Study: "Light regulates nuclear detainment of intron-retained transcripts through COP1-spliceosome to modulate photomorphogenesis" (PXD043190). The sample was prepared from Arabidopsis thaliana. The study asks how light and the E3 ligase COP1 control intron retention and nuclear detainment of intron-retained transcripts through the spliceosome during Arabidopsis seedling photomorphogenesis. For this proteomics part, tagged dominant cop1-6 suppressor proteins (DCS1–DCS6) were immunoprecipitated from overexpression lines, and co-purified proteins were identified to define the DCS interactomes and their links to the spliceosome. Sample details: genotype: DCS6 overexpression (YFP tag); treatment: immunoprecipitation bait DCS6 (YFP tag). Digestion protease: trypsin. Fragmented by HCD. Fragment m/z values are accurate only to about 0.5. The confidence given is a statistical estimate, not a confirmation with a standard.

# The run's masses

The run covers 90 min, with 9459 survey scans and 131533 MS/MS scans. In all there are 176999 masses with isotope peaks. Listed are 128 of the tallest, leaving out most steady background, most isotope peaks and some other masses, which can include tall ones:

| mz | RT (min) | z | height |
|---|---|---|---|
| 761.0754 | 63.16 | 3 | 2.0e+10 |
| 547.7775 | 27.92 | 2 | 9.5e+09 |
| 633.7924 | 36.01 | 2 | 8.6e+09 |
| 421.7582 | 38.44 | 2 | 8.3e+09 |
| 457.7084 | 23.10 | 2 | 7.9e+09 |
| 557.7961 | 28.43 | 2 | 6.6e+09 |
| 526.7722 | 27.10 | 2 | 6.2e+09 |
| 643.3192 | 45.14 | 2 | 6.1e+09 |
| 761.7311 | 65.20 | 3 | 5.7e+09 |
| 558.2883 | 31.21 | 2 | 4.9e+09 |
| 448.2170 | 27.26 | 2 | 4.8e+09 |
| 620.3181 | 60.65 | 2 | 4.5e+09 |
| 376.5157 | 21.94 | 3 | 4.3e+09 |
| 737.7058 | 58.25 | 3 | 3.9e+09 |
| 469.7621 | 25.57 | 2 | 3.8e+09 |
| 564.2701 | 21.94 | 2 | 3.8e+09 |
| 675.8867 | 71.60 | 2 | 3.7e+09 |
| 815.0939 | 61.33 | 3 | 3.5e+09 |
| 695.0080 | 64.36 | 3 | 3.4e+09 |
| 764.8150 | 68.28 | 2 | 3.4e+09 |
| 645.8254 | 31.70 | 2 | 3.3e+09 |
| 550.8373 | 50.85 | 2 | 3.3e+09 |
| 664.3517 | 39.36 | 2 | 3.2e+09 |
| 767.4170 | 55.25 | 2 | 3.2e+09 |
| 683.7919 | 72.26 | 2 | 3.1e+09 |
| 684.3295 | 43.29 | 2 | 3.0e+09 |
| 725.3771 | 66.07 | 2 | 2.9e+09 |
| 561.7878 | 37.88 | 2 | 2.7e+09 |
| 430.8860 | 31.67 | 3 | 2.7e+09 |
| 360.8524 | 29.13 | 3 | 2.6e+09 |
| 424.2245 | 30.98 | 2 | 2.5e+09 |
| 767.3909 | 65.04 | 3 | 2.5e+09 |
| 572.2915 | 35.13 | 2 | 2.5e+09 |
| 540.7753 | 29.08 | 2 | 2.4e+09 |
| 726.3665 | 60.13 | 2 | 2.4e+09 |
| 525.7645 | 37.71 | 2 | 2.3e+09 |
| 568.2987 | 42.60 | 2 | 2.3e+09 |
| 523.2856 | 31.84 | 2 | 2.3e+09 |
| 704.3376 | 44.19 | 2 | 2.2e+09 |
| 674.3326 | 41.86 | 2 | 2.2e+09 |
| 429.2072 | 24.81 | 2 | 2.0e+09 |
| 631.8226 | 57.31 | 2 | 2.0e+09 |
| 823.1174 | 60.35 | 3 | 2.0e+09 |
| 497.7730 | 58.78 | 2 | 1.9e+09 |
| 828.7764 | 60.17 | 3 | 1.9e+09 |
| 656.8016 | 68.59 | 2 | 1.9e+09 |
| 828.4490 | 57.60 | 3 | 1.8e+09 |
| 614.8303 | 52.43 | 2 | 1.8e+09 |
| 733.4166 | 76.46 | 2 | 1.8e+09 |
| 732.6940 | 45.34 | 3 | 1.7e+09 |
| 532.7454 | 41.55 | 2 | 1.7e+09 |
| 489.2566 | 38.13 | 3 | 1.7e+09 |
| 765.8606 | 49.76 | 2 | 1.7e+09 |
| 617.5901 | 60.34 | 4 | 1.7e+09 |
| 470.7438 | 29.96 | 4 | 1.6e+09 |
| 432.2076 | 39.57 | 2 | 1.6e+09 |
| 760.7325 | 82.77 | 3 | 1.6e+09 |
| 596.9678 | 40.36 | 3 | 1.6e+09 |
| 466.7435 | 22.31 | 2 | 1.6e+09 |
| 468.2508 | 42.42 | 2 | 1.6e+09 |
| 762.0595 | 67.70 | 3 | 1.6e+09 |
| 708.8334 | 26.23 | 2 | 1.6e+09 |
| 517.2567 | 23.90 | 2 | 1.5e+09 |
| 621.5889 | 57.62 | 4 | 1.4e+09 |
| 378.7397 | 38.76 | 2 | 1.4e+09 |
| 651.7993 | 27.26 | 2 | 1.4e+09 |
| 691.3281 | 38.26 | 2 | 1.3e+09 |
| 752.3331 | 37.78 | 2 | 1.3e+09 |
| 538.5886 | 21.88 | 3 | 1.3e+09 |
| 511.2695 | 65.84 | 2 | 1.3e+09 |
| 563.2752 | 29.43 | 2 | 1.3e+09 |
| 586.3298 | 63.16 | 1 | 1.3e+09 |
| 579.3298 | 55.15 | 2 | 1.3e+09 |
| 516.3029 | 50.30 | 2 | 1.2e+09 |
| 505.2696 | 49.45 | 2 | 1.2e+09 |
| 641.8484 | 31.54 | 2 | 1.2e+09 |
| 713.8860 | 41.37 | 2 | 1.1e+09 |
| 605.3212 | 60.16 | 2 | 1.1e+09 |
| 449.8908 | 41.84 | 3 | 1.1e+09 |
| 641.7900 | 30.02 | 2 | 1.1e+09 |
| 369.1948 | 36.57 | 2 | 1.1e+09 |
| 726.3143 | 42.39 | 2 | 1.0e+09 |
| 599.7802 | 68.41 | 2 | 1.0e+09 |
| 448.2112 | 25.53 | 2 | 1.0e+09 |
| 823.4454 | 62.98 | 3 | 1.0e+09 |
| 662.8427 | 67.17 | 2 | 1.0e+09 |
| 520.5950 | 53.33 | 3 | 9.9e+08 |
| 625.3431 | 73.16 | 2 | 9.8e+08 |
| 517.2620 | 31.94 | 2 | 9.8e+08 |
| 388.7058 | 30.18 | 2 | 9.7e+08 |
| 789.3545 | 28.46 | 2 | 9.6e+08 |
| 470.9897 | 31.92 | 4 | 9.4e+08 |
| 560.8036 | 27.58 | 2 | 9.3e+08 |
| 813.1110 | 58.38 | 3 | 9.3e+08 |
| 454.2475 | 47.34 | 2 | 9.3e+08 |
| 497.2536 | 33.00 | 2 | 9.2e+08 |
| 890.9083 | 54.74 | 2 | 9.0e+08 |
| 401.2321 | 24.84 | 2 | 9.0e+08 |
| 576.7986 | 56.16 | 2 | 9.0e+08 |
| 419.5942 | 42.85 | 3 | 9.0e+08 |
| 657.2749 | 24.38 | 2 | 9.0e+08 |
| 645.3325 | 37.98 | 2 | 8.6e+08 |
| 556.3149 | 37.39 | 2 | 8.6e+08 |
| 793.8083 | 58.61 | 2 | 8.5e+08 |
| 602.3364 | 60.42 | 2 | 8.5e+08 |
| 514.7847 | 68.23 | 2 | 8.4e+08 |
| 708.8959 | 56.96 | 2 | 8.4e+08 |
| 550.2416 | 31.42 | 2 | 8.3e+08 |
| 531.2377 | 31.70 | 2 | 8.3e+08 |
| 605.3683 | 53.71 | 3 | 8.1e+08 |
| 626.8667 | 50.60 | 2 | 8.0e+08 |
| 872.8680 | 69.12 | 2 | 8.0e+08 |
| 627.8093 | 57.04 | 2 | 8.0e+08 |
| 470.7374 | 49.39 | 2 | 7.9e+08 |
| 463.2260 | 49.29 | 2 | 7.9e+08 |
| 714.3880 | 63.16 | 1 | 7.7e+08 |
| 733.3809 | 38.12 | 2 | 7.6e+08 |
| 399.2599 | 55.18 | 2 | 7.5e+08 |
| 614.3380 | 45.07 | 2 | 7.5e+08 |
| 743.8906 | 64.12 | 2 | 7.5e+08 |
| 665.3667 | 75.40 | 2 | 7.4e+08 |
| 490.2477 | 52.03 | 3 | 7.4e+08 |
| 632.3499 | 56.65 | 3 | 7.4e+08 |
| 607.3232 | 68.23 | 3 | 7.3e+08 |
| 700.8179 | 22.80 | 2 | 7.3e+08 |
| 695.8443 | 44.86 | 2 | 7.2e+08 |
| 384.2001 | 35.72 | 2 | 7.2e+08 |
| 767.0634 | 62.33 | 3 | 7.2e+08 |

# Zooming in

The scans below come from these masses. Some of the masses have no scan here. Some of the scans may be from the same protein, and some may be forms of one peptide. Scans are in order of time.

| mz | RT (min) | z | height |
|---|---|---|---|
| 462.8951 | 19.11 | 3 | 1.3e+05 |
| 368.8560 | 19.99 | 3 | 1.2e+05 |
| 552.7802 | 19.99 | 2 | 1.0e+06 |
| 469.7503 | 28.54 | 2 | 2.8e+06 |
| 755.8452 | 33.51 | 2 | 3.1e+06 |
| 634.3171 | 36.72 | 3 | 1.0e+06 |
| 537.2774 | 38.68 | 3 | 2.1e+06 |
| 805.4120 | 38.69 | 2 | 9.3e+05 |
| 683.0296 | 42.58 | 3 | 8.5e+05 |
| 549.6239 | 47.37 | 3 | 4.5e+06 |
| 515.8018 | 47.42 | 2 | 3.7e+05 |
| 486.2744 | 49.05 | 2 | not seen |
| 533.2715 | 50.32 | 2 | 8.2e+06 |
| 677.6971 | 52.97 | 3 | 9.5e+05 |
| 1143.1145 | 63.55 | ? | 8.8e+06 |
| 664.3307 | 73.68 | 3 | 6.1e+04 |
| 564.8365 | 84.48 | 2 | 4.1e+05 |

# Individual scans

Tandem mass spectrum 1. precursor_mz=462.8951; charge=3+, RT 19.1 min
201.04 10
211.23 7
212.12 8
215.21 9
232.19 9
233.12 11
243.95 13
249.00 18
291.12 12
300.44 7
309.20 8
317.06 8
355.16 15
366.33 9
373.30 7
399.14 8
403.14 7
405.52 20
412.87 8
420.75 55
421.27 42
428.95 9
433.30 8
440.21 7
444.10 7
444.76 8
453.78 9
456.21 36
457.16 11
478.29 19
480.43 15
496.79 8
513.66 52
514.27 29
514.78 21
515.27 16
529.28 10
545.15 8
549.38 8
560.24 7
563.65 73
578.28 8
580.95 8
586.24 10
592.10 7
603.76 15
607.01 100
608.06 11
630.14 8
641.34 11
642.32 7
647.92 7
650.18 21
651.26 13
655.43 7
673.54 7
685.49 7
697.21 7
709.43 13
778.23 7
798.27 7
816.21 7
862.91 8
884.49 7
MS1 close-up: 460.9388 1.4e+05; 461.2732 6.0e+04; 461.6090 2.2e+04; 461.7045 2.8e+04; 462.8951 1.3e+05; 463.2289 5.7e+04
Assignment: SSSVADNNRPPSR
Chance of being right: 99%
Source protein: Protein VAC14 homolog (VAC14, Q9ZU97)
Peak annotations:
m/z 607.01: y11^2+ or b12^2+
m/z 563.65: y10^2+ or b11^2+
m/z 420.75: y7^2+
m/z 513.66: y9^2+
m/z 456.21: y4
m/z 650.18: y12^2+
m/z 478.29: y8^2+
m/z 457.16: y4 iso1

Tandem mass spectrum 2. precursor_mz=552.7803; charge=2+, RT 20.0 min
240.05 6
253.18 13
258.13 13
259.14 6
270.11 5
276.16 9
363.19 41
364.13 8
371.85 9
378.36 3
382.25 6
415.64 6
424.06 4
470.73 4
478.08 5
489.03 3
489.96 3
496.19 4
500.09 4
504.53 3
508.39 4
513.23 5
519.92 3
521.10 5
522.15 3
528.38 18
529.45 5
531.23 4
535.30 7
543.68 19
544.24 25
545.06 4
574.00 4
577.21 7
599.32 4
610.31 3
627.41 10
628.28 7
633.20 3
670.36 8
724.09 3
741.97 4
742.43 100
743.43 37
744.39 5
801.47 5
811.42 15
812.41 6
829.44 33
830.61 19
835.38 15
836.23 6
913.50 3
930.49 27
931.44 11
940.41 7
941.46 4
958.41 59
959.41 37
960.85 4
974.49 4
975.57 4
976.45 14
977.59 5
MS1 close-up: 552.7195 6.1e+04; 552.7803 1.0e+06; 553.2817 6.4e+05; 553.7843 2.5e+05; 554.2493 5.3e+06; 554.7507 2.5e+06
Assignment: LREEVDSEK
Chance of being right: 99%
Source protein: Vacuolar fusion protein CCZ1 homolog A (CCZ1A, F4I2S4)
Peak annotations:
m/z 742.43: b6
m/z 958.41: b8
m/z 363.19: y3
m/z 743.43: b6 iso1
m/z 959.41: b8 iso1
m/z 829.44: b7
m/z 930.49: a8
m/z 543.68: p-18^2+
m/z 830.61: b7 iso1
m/z 528.38: b4
m/z 811.42: b7-18
m/z 835.38: y7
m/z 258.13: y2-18
m/z 253.18: b2-17
m/z 627.41: b5
m/z 276.16: y2
m/z 371.85: b6^2+
m/z 364.13: y3 iso1
m/z 940.41: b8-18
m/z 577.21: y5
m/z 836.23: y7 iso1
m/z 382.25: b3-17
m/z 801.47: a7
m/z 529.45: b4 iso1
m/z 270.11: b2
m/z 599.32: a5
m/z 974.49: y8-17
m/z 610.31: b5-17

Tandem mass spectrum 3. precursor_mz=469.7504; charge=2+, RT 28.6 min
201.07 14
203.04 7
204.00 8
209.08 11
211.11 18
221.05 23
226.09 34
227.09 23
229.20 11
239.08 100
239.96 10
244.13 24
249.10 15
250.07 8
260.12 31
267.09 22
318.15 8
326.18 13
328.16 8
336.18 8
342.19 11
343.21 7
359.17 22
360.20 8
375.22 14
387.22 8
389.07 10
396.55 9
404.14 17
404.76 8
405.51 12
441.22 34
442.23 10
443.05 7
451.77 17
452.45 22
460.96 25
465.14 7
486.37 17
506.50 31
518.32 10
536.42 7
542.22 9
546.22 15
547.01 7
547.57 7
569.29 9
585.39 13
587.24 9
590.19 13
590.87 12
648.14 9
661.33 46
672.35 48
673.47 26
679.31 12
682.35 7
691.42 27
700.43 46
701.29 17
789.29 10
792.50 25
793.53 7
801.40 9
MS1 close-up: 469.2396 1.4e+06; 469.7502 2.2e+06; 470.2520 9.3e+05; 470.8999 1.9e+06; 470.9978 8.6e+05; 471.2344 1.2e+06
Assignment: HTPEVDKL
Chance of being right: 50%
Close rivals: HTPEVDKI (50%)
I/L variants: identical fragment masses.
Source protein: Protein TIC 56, chloroplastic (TIC56, Q7Y1W1)
Peak annotations, taking the likeliest candidate:
m/z 239.08: b2
m/z 700.43: y6
m/z 661.33: b6-18
m/z 260.12: y2
m/z 460.96: p-18^2+
m/z 221.05: b2-18
m/z 211.11: a2
m/z 701.29: y6 iso1
m/z 546.22: b5-18
m/z 375.22: y3
m/z 679.31: b6
m/z 789.29: b7-18
m/z 801.40: y7
m/z 318.15: b3-18
m/z 336.18: b3
m/z 682.35: y6-18
m/z 465.14: b4

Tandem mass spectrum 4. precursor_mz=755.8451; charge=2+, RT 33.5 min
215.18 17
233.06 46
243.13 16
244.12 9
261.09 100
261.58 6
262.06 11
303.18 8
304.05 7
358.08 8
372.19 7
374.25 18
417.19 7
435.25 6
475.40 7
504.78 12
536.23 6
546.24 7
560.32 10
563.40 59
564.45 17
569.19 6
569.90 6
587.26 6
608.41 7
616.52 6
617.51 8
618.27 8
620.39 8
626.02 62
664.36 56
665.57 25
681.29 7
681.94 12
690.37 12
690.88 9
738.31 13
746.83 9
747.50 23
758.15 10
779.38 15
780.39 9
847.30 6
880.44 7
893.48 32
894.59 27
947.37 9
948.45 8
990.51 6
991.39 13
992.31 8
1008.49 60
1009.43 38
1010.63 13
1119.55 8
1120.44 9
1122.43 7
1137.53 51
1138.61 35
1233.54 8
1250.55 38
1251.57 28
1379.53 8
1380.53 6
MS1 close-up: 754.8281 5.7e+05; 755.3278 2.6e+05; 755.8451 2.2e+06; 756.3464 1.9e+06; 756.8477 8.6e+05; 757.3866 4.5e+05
Assignment: MELEDNDTPYRK
Chance of being right: 99%
Source protein: Protein TIC 56, chloroplastic (TIC56, Q7Y1W1)
Peak annotations:
m/z 261.09: b2
m/z 626.02: y10^2+
m/z 1008.49: y8
m/z 563.40: y4
m/z 664.36: y5
m/z 1137.53: y9
m/z 233.06: a2
m/z 1250.55: y10
m/z 1009.43: y8 iso1
m/z 1138.61: y9 iso1
m/z 893.48: y7
m/z 1251.57: y10 iso1
m/z 374.25: b3
m/z 564.45: y4 iso1
m/z 243.13: b2-18
m/z 779.38: y6
m/z 991.39: y8-17
m/z 690.37: y11^2+
m/z 504.78: y8^2+
m/z 560.32: y9-18^2+
m/z 1120.44: y9-17
m/z 780.39: y6 iso1
m/z 746.83: p-18^2+
m/z 1233.54: y10-17
m/z 303.18: y2
m/z 618.27: b5
m/z 1379.53: y11
m/z 992.31: y8-17 iso1
m/z 1119.55: y9-18
m/z 681.29: y11-18^2+
m/z 546.24: y4-17
m/z 847.30: b7
m/z 990.51: y8-18
m/z 1380.53: y11 iso1
m/z 569.19: y9^2+

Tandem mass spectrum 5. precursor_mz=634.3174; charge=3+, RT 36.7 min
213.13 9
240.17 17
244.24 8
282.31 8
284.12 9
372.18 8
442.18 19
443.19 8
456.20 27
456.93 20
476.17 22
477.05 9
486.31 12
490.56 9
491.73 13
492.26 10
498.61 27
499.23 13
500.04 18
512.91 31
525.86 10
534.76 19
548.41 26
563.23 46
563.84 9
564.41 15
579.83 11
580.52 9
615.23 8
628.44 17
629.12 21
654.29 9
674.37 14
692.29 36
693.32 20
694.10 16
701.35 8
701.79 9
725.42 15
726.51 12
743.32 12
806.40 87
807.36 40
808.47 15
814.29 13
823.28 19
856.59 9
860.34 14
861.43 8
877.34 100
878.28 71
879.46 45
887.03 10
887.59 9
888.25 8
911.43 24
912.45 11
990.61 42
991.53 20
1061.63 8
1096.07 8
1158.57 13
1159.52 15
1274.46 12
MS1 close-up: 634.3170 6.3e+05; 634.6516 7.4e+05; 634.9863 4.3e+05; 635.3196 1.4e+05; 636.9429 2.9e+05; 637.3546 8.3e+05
Assignment: KELEKDPALANESWDR
Chance of being right: 99%
Source protein: KRR-R motif-containing protein 1 (AT9943_LOCUS18663, A0A7G2F802)
Peak annotations:
m/z 877.34: y7
m/z 806.40: y6 or b14^2+
m/z 878.28: y7 iso1
m/z 563.23: y4
m/z 990.61: y8
m/z 692.29: y5
m/z 512.91: b9^2+
m/z 456.20: b8^2+
m/z 548.41: b10^2+
m/z 911.43: b8
m/z 476.17: y3
m/z 991.53: y8 iso1
m/z 693.32: y5 iso1
m/z 240.17: b2-18
m/z 725.42: b6-18
m/z 860.34: y7-17
m/z 1158.57: y10
m/z 743.32: b6
m/z 579.83: y10^2+
m/z 912.45: b8 iso1
m/z 887.03: y15^2+
m/z 477.05: y3 iso1
m/z 701.79: y12^2+
m/z 372.18: b6^2+
m/z 282.31: y4^2+
m/z 861.43: y7-17 iso1

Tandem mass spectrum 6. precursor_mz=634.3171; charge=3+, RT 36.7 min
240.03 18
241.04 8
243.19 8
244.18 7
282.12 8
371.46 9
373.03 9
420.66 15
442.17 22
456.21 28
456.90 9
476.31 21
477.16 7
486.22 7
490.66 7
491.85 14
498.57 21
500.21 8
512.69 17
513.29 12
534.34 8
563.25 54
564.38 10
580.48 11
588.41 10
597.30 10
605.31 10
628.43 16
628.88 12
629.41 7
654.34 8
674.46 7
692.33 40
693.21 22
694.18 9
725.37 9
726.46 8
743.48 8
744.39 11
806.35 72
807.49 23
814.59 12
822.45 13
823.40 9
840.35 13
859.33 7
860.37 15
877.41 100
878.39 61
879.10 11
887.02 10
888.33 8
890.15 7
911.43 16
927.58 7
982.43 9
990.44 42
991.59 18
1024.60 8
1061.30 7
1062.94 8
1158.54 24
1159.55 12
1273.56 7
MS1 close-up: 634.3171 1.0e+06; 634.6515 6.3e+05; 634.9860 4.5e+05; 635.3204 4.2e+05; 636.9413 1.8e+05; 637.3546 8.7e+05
Same precursor as scan 5 and at about the same time. Recurring here: that scan's y3, y4, y4^2+, y5, y7, y8, y10 and y15^2+.
Assignment: KELEKDPALANESWDR
Chance of being right: 99%
Source protein: KRR-R motif-containing protein 1 (AT9943_LOCUS18663, A0A7G2F802)
Peak annotations:
m/z 877.41: y7
m/z 806.35: y6
m/z 878.39: y7 iso1
m/z 563.25: y4
m/z 990.44: y8
m/z 692.33: y5
m/z 456.21: b8^2+
m/z 1158.54: y10
m/z 807.49: y6 iso1
m/z 693.21: y5 iso1
m/z 476.31: y3
m/z 991.59: y8 iso1
m/z 512.69: b9^2+
m/z 911.43: b8
m/z 420.66: b7^2+
m/z 860.37: y7-17
m/z 822.45: y14^2+ or b7-18
m/z 840.35: b7
m/z 1159.55: y10 iso1
m/z 605.31: b11^2+
m/z 887.02: y15^2+
m/z 564.38: y4 iso1
m/z 725.37: b6-18
m/z 743.48: b6
m/z 500.21: b4
m/z 282.12: y4^2+
m/z 1024.60: b9
m/z 1273.56: y11
m/z 859.33: y7-18
m/z 477.16: y3 iso1

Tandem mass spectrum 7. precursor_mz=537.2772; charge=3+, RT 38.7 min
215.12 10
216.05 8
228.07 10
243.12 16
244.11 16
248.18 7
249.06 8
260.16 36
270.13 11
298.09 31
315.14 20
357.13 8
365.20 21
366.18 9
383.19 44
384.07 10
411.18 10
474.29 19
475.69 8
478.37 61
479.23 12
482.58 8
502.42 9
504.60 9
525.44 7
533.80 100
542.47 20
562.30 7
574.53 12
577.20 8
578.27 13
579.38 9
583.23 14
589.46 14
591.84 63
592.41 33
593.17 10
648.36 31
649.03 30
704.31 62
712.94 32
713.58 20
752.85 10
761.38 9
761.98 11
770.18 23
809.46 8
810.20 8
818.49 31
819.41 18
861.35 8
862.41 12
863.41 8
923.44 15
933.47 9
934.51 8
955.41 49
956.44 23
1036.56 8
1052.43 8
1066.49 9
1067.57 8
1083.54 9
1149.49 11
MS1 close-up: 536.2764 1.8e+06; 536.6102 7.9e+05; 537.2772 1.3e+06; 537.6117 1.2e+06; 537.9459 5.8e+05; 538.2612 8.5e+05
Assignment: ANELVQHNDDTILK
Chance of being right: 99%
Source protein: Polygalacturonate 4-alpha-galacturonosyltransferase (GAUT1, Q9LE59)
Peak annotations:
m/z 591.84: y10^2+
m/z 704.31: y6
m/z 478.37: y8^2+
m/z 955.41: y8
m/z 260.16: y2
m/z 712.94: y12^2+
m/z 648.36: y11^2+
m/z 298.09: b3-17
m/z 818.49: y7
m/z 956.44: y8 iso1
m/z 770.18: y13^2+
m/z 542.47: y9^2+
m/z 315.14: b3
m/z 474.29: y4
m/z 819.41: y7 iso1
m/z 243.12: y2-17
m/z 589.46: y5
m/z 411.18: b4-17
m/z 1066.49: y9-17
m/z 502.42: b9-18^2+
m/z 1083.54: y9
m/z 475.69: y12^3+

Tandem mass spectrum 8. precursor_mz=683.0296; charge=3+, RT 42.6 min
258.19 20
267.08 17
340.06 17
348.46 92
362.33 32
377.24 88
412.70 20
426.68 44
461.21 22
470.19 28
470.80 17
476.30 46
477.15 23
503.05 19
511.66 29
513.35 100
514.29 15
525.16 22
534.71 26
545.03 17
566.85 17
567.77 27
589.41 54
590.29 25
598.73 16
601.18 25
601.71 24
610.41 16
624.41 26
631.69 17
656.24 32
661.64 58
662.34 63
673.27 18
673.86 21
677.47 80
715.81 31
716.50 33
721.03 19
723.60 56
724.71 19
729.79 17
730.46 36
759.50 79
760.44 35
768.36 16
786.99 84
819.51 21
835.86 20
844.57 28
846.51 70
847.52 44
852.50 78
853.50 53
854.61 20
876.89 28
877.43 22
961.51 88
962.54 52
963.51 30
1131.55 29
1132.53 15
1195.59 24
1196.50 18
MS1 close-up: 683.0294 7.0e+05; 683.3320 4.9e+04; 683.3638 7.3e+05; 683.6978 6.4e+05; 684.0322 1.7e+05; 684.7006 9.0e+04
Assignment: LRKDPLESM[+15.9949]DSGILVTEK
Chance of being right: 99%
Source protein: Magnesium-chelatase subunit ChlI-2, chloroplastic (CHLI2, Q5XF33)
Peak annotations:
m/z 513.35: b4
m/z 961.51: y9
m/z 377.24: y3
m/z 759.50: y7
m/z 852.50: b7
m/z 846.51: y8
m/z 723.60: b6
m/z 589.41: y5
m/z 853.50: b7 iso1
m/z 962.54: y9 iso1
m/z 476.30: y4
m/z 847.52: y8 iso1
m/z 760.44: y7 iso1
m/z 362.33: b6^2+
m/z 590.29: y5 iso1
m/z 1195.59: y11
m/z 258.19: y2-18
m/z 835.86: b15^2+
m/z 721.03: b13-18^2+
m/z 724.71: b6 iso1
m/z 1196.50: y11 iso1
m/z 673.27: b12^2+
m/z 729.79: b13^2+
m/z 598.73: y11^2+
m/z 768.36: y14^2+
m/z 610.41: b5
m/z 514.29: b4 iso1

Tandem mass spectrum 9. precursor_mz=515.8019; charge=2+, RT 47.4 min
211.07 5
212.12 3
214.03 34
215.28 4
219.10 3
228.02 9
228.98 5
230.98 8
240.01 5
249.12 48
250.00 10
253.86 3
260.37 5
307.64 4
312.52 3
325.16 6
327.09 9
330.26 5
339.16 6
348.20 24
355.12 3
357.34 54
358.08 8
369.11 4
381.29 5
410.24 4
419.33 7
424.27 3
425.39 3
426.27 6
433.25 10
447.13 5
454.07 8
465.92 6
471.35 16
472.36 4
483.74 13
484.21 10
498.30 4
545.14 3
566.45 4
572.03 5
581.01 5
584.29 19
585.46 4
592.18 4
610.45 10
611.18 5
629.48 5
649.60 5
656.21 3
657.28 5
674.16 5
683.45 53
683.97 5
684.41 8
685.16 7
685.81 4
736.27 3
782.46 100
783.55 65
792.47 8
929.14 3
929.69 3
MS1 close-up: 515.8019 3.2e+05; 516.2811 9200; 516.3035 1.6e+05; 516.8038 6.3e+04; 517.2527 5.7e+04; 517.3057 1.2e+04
Assignment: TM[+15.9949]VVLNPLK
Chance of being right: 99%
Source protein: Glutamine--tRNA ligase, cytoplasmic (OVA9, Q8W4F3)
Peak annotations:
m/z 782.46: y7
m/z 783.55: y7 iso1
m/z 357.34: y3
m/z 683.45: y6
m/z 249.12: b2
m/z 348.20: b3
m/z 584.29: y5
m/z 471.35: y4
m/z 330.26: b3-18
m/z 260.37: y2
m/z 657.28: b6-17
m/z 472.36: y4 iso1
m/z 585.46: y5 iso1

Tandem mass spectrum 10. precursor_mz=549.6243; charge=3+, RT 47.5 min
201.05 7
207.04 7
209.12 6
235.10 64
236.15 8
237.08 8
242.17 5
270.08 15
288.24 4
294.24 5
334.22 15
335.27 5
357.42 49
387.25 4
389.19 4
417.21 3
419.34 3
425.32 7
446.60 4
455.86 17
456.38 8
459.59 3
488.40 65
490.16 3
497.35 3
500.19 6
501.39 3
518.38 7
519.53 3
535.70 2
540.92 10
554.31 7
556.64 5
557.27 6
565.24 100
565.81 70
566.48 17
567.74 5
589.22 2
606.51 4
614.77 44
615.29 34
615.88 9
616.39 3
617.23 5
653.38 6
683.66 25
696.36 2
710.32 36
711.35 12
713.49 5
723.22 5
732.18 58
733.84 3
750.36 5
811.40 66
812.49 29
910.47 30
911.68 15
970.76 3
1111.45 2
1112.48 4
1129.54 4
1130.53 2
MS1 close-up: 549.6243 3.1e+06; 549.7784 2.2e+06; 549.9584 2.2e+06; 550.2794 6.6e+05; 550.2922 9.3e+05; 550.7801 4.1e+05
Assignment: AIPHVPGFDGRPMPR
Chance of being right: 99%
Source protein: Protein TIC 56, chloroplastic (TIC56, Q7Y1W1)
Peak annotations:
m/z 565.24: y10^2+
m/z 488.40: y8^2+
m/z 732.18: y13^2+
m/z 357.42: y6^2+
m/z 614.77: y11^2+
m/z 683.66: y12^2+
m/z 455.86: y12^3+
m/z 518.38: b5
m/z 713.49: y6
m/z 1129.54: y10
m/z 419.34: b4
m/z 519.53: b5 iso1
m/z 1130.53: y10 iso1
m/z 696.36: y6-17

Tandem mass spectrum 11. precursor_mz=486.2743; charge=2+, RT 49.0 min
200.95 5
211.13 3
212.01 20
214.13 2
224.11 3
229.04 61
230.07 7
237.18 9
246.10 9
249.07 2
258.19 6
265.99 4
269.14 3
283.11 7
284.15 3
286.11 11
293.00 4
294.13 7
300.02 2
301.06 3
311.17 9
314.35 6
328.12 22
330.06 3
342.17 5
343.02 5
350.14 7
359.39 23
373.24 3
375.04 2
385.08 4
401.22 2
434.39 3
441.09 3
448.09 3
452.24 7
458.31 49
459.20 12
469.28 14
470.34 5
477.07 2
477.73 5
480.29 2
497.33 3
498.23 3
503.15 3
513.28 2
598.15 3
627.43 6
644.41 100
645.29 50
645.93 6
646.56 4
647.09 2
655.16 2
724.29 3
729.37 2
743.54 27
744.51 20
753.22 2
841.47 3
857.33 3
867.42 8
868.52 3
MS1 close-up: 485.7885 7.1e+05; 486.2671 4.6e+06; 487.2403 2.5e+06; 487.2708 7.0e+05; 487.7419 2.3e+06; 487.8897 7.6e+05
Assignment: NNVWVIAR
Chance of being right: 99%
Source protein: Vacuolar fusion protein CCZ1 homolog A (CCZ1A, F4I2S4)
Peak annotations:
m/z 644.41: y5
m/z 229.04: b2
m/z 645.29: y5 iso1
m/z 458.31: y4
m/z 743.54: y6
m/z 359.39: y3
m/z 328.12: b3
m/z 212.01: b2-17
m/z 459.20: y4 iso1
m/z 246.10: y2
m/z 311.17: b3-17
m/z 342.17: y3-17
m/z 211.13: b2-18

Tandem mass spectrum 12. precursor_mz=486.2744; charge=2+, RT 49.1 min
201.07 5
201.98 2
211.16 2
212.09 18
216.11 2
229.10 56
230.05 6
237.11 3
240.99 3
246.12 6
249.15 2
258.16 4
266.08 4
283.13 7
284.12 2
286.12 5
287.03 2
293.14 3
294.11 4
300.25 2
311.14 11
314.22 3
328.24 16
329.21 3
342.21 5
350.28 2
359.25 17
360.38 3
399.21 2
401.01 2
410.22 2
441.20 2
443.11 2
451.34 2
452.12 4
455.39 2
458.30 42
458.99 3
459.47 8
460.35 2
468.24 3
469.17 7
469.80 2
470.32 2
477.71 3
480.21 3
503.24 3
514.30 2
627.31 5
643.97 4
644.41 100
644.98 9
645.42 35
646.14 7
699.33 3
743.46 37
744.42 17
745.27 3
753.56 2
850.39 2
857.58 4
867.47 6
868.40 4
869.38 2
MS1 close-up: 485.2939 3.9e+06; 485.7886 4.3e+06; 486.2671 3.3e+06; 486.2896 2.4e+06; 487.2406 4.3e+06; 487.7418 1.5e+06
Same precursor as scan 11 and at about the same time. Recurring here: scan 11's b2, b3, y2, y3, y4, y5 and y6.
Assignment: NNVWVIAR
Chance of being right: 99%
Source protein: Vacuolar fusion protein CCZ1 homolog A (CCZ1A, F4I2S4)
Peak annotations:
m/z 644.41: y5
m/z 229.10: b2
m/z 458.30: y4
m/z 743.46: y6
m/z 212.09: b2-17
m/z 359.25: y3
m/z 744.42: y6 iso1
m/z 328.24: b3
m/z 311.14: b3-17
m/z 246.12: y2
m/z 201.07: a2
m/z 342.21: y3-17
m/z 857.58: y7
m/z 360.38: y3 iso1
m/z 300.25: a3
m/z 514.30: b4

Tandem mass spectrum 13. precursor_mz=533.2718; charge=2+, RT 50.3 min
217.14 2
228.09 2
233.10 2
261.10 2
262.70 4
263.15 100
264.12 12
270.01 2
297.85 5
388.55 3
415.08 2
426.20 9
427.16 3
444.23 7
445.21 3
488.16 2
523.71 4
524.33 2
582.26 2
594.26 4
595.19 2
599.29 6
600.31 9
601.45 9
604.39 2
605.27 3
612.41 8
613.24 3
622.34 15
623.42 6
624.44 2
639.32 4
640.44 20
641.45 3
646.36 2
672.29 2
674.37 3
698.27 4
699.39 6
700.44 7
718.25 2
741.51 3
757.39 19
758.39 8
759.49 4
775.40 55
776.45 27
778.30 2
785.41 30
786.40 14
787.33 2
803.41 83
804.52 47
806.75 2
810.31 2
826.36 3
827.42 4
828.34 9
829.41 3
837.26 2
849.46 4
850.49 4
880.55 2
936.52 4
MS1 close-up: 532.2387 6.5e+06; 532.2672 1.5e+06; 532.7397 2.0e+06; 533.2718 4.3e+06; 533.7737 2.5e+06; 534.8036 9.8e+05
Assignment: ESARPVYPF
Chance of being right: 99%
Source protein: Magnesium-chelatase subunit ChlI-2, chloroplastic (CHLI2, Q5XF33)
Peak annotations:
m/z 263.15: y2
m/z 803.41: b7
m/z 775.40: a7
m/z 804.52: b7 iso1
m/z 785.41: b7-18
m/z 640.44: b6
m/z 622.34: y5
m/z 426.20: y3
m/z 444.23: b4
m/z 849.46: y7
m/z 936.52: y8
m/z 641.45: b6 iso1
m/z 445.21: b4 iso1
m/z 217.14: b2

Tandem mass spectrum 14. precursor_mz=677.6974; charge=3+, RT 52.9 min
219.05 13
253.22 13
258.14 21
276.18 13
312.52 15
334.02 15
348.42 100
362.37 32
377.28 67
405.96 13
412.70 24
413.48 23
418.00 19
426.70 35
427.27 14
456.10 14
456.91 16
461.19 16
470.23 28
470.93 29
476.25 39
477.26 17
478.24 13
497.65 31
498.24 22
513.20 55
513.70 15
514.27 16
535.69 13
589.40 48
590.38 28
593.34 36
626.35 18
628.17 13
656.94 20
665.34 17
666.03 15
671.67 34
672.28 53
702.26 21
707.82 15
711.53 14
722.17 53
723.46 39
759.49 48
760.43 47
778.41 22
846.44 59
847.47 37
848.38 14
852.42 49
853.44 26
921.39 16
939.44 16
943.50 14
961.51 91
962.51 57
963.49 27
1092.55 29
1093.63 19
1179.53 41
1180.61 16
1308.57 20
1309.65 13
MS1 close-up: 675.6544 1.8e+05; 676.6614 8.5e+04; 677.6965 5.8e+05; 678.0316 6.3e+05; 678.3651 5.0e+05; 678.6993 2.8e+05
Against scan 8, the neutral mass is about 16.00 Da lighter. The peaks in common include scan 8's b6^2+, b7, y3, y4, y5, y7, y8 and y9. Moved by the same mass, divided by the ion's charge: scan 8's b12^2+ to 665.34, b13^2+ to 722.17, y11 to 1179.53.
Assignment: LRKDPLESMDSGILVTEK
Chance of being right: 99%
Source protein: Magnesium-chelatase subunit ChlI-2, chloroplastic (CHLI2, Q5XF33)
Peak annotations:
m/z 961.51: y9
m/z 377.28: y3
m/z 846.44: y8
m/z 962.51: y9 iso1
m/z 513.20: b4
m/z 722.17: b13^2+
m/z 852.42: b7
m/z 589.40: y5
m/z 759.49: y7
m/z 1179.53: y11
m/z 476.25: y4
m/z 723.46: b6
m/z 847.47: y8 iso1
m/z 593.34: b10^2+
m/z 426.70: b7^2+
m/z 671.67: p-18^3+
m/z 362.37: b6^2+
m/z 1092.55: y10
m/z 470.23: b8^2+
m/z 853.44: b7 iso1
m/z 778.41: b14^2+
m/z 258.14: y2-18
m/z 1308.57: y12
m/z 1093.63: y10 iso1
m/z 665.34: b12^2+
m/z 1180.61: y11 iso1
m/z 939.44: b8
m/z 711.53: y13^2+
m/z 1309.65: y12 iso1
m/z 276.18: y2
m/z 253.22: b2-17
m/z 535.69: b9^2+

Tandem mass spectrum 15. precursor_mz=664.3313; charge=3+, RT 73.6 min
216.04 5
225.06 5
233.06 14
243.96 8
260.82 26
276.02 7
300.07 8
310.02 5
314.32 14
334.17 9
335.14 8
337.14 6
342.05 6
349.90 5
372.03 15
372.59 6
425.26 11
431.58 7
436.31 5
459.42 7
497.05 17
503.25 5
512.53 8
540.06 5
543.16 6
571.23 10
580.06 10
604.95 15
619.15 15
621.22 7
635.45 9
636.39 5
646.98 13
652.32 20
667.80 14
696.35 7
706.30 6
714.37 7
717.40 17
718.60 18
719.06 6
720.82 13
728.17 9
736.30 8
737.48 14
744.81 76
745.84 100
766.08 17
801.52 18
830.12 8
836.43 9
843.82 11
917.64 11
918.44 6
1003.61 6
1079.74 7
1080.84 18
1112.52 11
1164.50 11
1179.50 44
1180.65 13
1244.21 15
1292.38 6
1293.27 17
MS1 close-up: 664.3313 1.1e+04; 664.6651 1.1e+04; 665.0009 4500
Assignment: EMEIPVIDFAELDGEKR
Chance of being right: 99%
Source protein: 1-aminocyclopropane-1-carboxylate oxidase 1 (ACO1, Q9ZUN4)
Peak annotations:
m/z 744.81: y13^2+
m/z 1179.50: y10
m/z 801.52: y14^2+
m/z 497.05: y13^3+
m/z 717.40: y6
m/z 372.03: b3-18
m/z 233.06: a2
m/z 646.98: y11^2+
m/z 1180.65: y10 iso1
m/z 917.64: y8
m/z 431.58: y11^3+
m/z 459.42: y8^2+
m/z 696.35: y12^2+
m/z 503.25: b4

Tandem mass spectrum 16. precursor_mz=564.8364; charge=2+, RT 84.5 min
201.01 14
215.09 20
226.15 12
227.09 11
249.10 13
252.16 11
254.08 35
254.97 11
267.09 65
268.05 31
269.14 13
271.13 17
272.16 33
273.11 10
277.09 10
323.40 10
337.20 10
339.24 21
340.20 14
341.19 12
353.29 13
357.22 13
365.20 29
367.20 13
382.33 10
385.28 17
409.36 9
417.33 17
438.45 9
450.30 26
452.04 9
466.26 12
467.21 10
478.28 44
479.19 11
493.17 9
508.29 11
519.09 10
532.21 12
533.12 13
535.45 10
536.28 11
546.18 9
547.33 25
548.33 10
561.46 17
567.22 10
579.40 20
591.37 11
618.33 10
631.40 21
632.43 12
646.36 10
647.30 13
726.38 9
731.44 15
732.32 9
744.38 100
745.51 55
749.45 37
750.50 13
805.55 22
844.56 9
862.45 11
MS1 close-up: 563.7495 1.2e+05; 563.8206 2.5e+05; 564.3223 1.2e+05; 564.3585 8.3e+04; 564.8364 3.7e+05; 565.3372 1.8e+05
Assignment: LGTLPPGLITF
Chance of being right: 70%
Close rivals: LGTLPPGLLTF (25%)
I/L variants: identical fragment masses.
Source protein: Polygalacturonate 4-alpha-galacturonosyltransferase (GAUT1, Q9LE59) (or a close relative)
Peak annotations, taking the likeliest candidate:
m/z 744.38: y7
m/z 267.09: y2
m/z 745.51: y7 iso1
m/z 749.45: b8
m/z 254.08: b3-18
m/z 272.16: b3
m/z 579.40: b6
m/z 385.28: b4
m/z 731.44: b8-18
m/z 249.10: y2-18
m/z 357.22: a4
m/z 750.50: b8 iso1
m/z 647.30: y6
m/z 367.20: b4-18
m/z 862.45: b9
m/z 618.33: b7-18
m/z 844.56: b9-18
m/z 726.38: y7-18
m/z 493.17: y4

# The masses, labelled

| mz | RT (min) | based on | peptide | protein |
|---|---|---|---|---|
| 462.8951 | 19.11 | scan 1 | SSSVADNNRPPSR | VAC14 |
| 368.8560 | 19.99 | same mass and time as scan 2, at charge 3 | LREEVDSEK | CCZ1A |
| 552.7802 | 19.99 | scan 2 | LREEVDSEK | CCZ1A |
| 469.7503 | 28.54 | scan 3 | HTPEVDKL (I or L uncertain) | TIC56 |
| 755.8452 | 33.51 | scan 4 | MELEDNDTPYRK | TIC56 |
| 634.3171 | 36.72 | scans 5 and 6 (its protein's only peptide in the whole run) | KELEKDPALANESWDR | KRR-R motif-containing protein 1 (A0A7G2F802) (rests on one peptide) |
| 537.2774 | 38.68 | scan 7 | ANELVQHNDDTILK | GAUT1 |
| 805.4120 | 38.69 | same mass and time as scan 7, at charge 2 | ANELVQHNDDTILK | GAUT1 |
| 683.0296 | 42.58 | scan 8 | LRKDPLESM[+15.9949]DSGILVTEK | CHLI2 |
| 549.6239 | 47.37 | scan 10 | AIPHVPGFDGRPMPR | TIC56 |
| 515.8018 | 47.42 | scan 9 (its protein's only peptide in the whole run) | TM[+15.9949]VVLNPLK | OVA9 (rests on one peptide) |
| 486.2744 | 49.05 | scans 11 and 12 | NNVWVIAR | CCZ1A |
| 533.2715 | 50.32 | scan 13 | ESARPVYPF | CHLI2 |
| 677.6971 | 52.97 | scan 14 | LRKDPLESMDSGILVTEK | CHLI2 |
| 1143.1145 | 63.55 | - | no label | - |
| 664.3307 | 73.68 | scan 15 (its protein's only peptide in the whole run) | EMEIPVIDFAELDGEKR | ACO1 (rests on one peptide) |
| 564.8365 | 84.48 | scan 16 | LGTLPPGLITF (I or L uncertain) | GAUT1 (or a close relative) |

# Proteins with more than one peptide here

- Scans 2, 11 and 12: 2 peptides of Vacuolar fusion protein CCZ1 homolog A (CCZ1A, F4I2S4). These scans cover residues 442-450 and 468-475 of its 515 residues.
- Scans 3, 4 and 10: 3 peptides of Protein TIC 56, chloroplastic (TIC56, Q7Y1W1). These scans cover residues 86-93, 143-154 and 162-176 of its 527 residues.
- Scans 7 and 16: 2 peptides of Polygalacturonate 4-alpha-galacturonosyltransferase (GAUT1, Q9LE59). These scans cover residues 169-182 and 591-601 of its 673 residues. 1 of the peptides could also come from a close relative.
- Scans 8, 13 and 14: 2 peptides of Magnesium-chelatase subunit ChlI-2, chloroplastic (CHLI2, Q5XF33). These scans cover residues 76-84 and 395-412 of its 418 residues.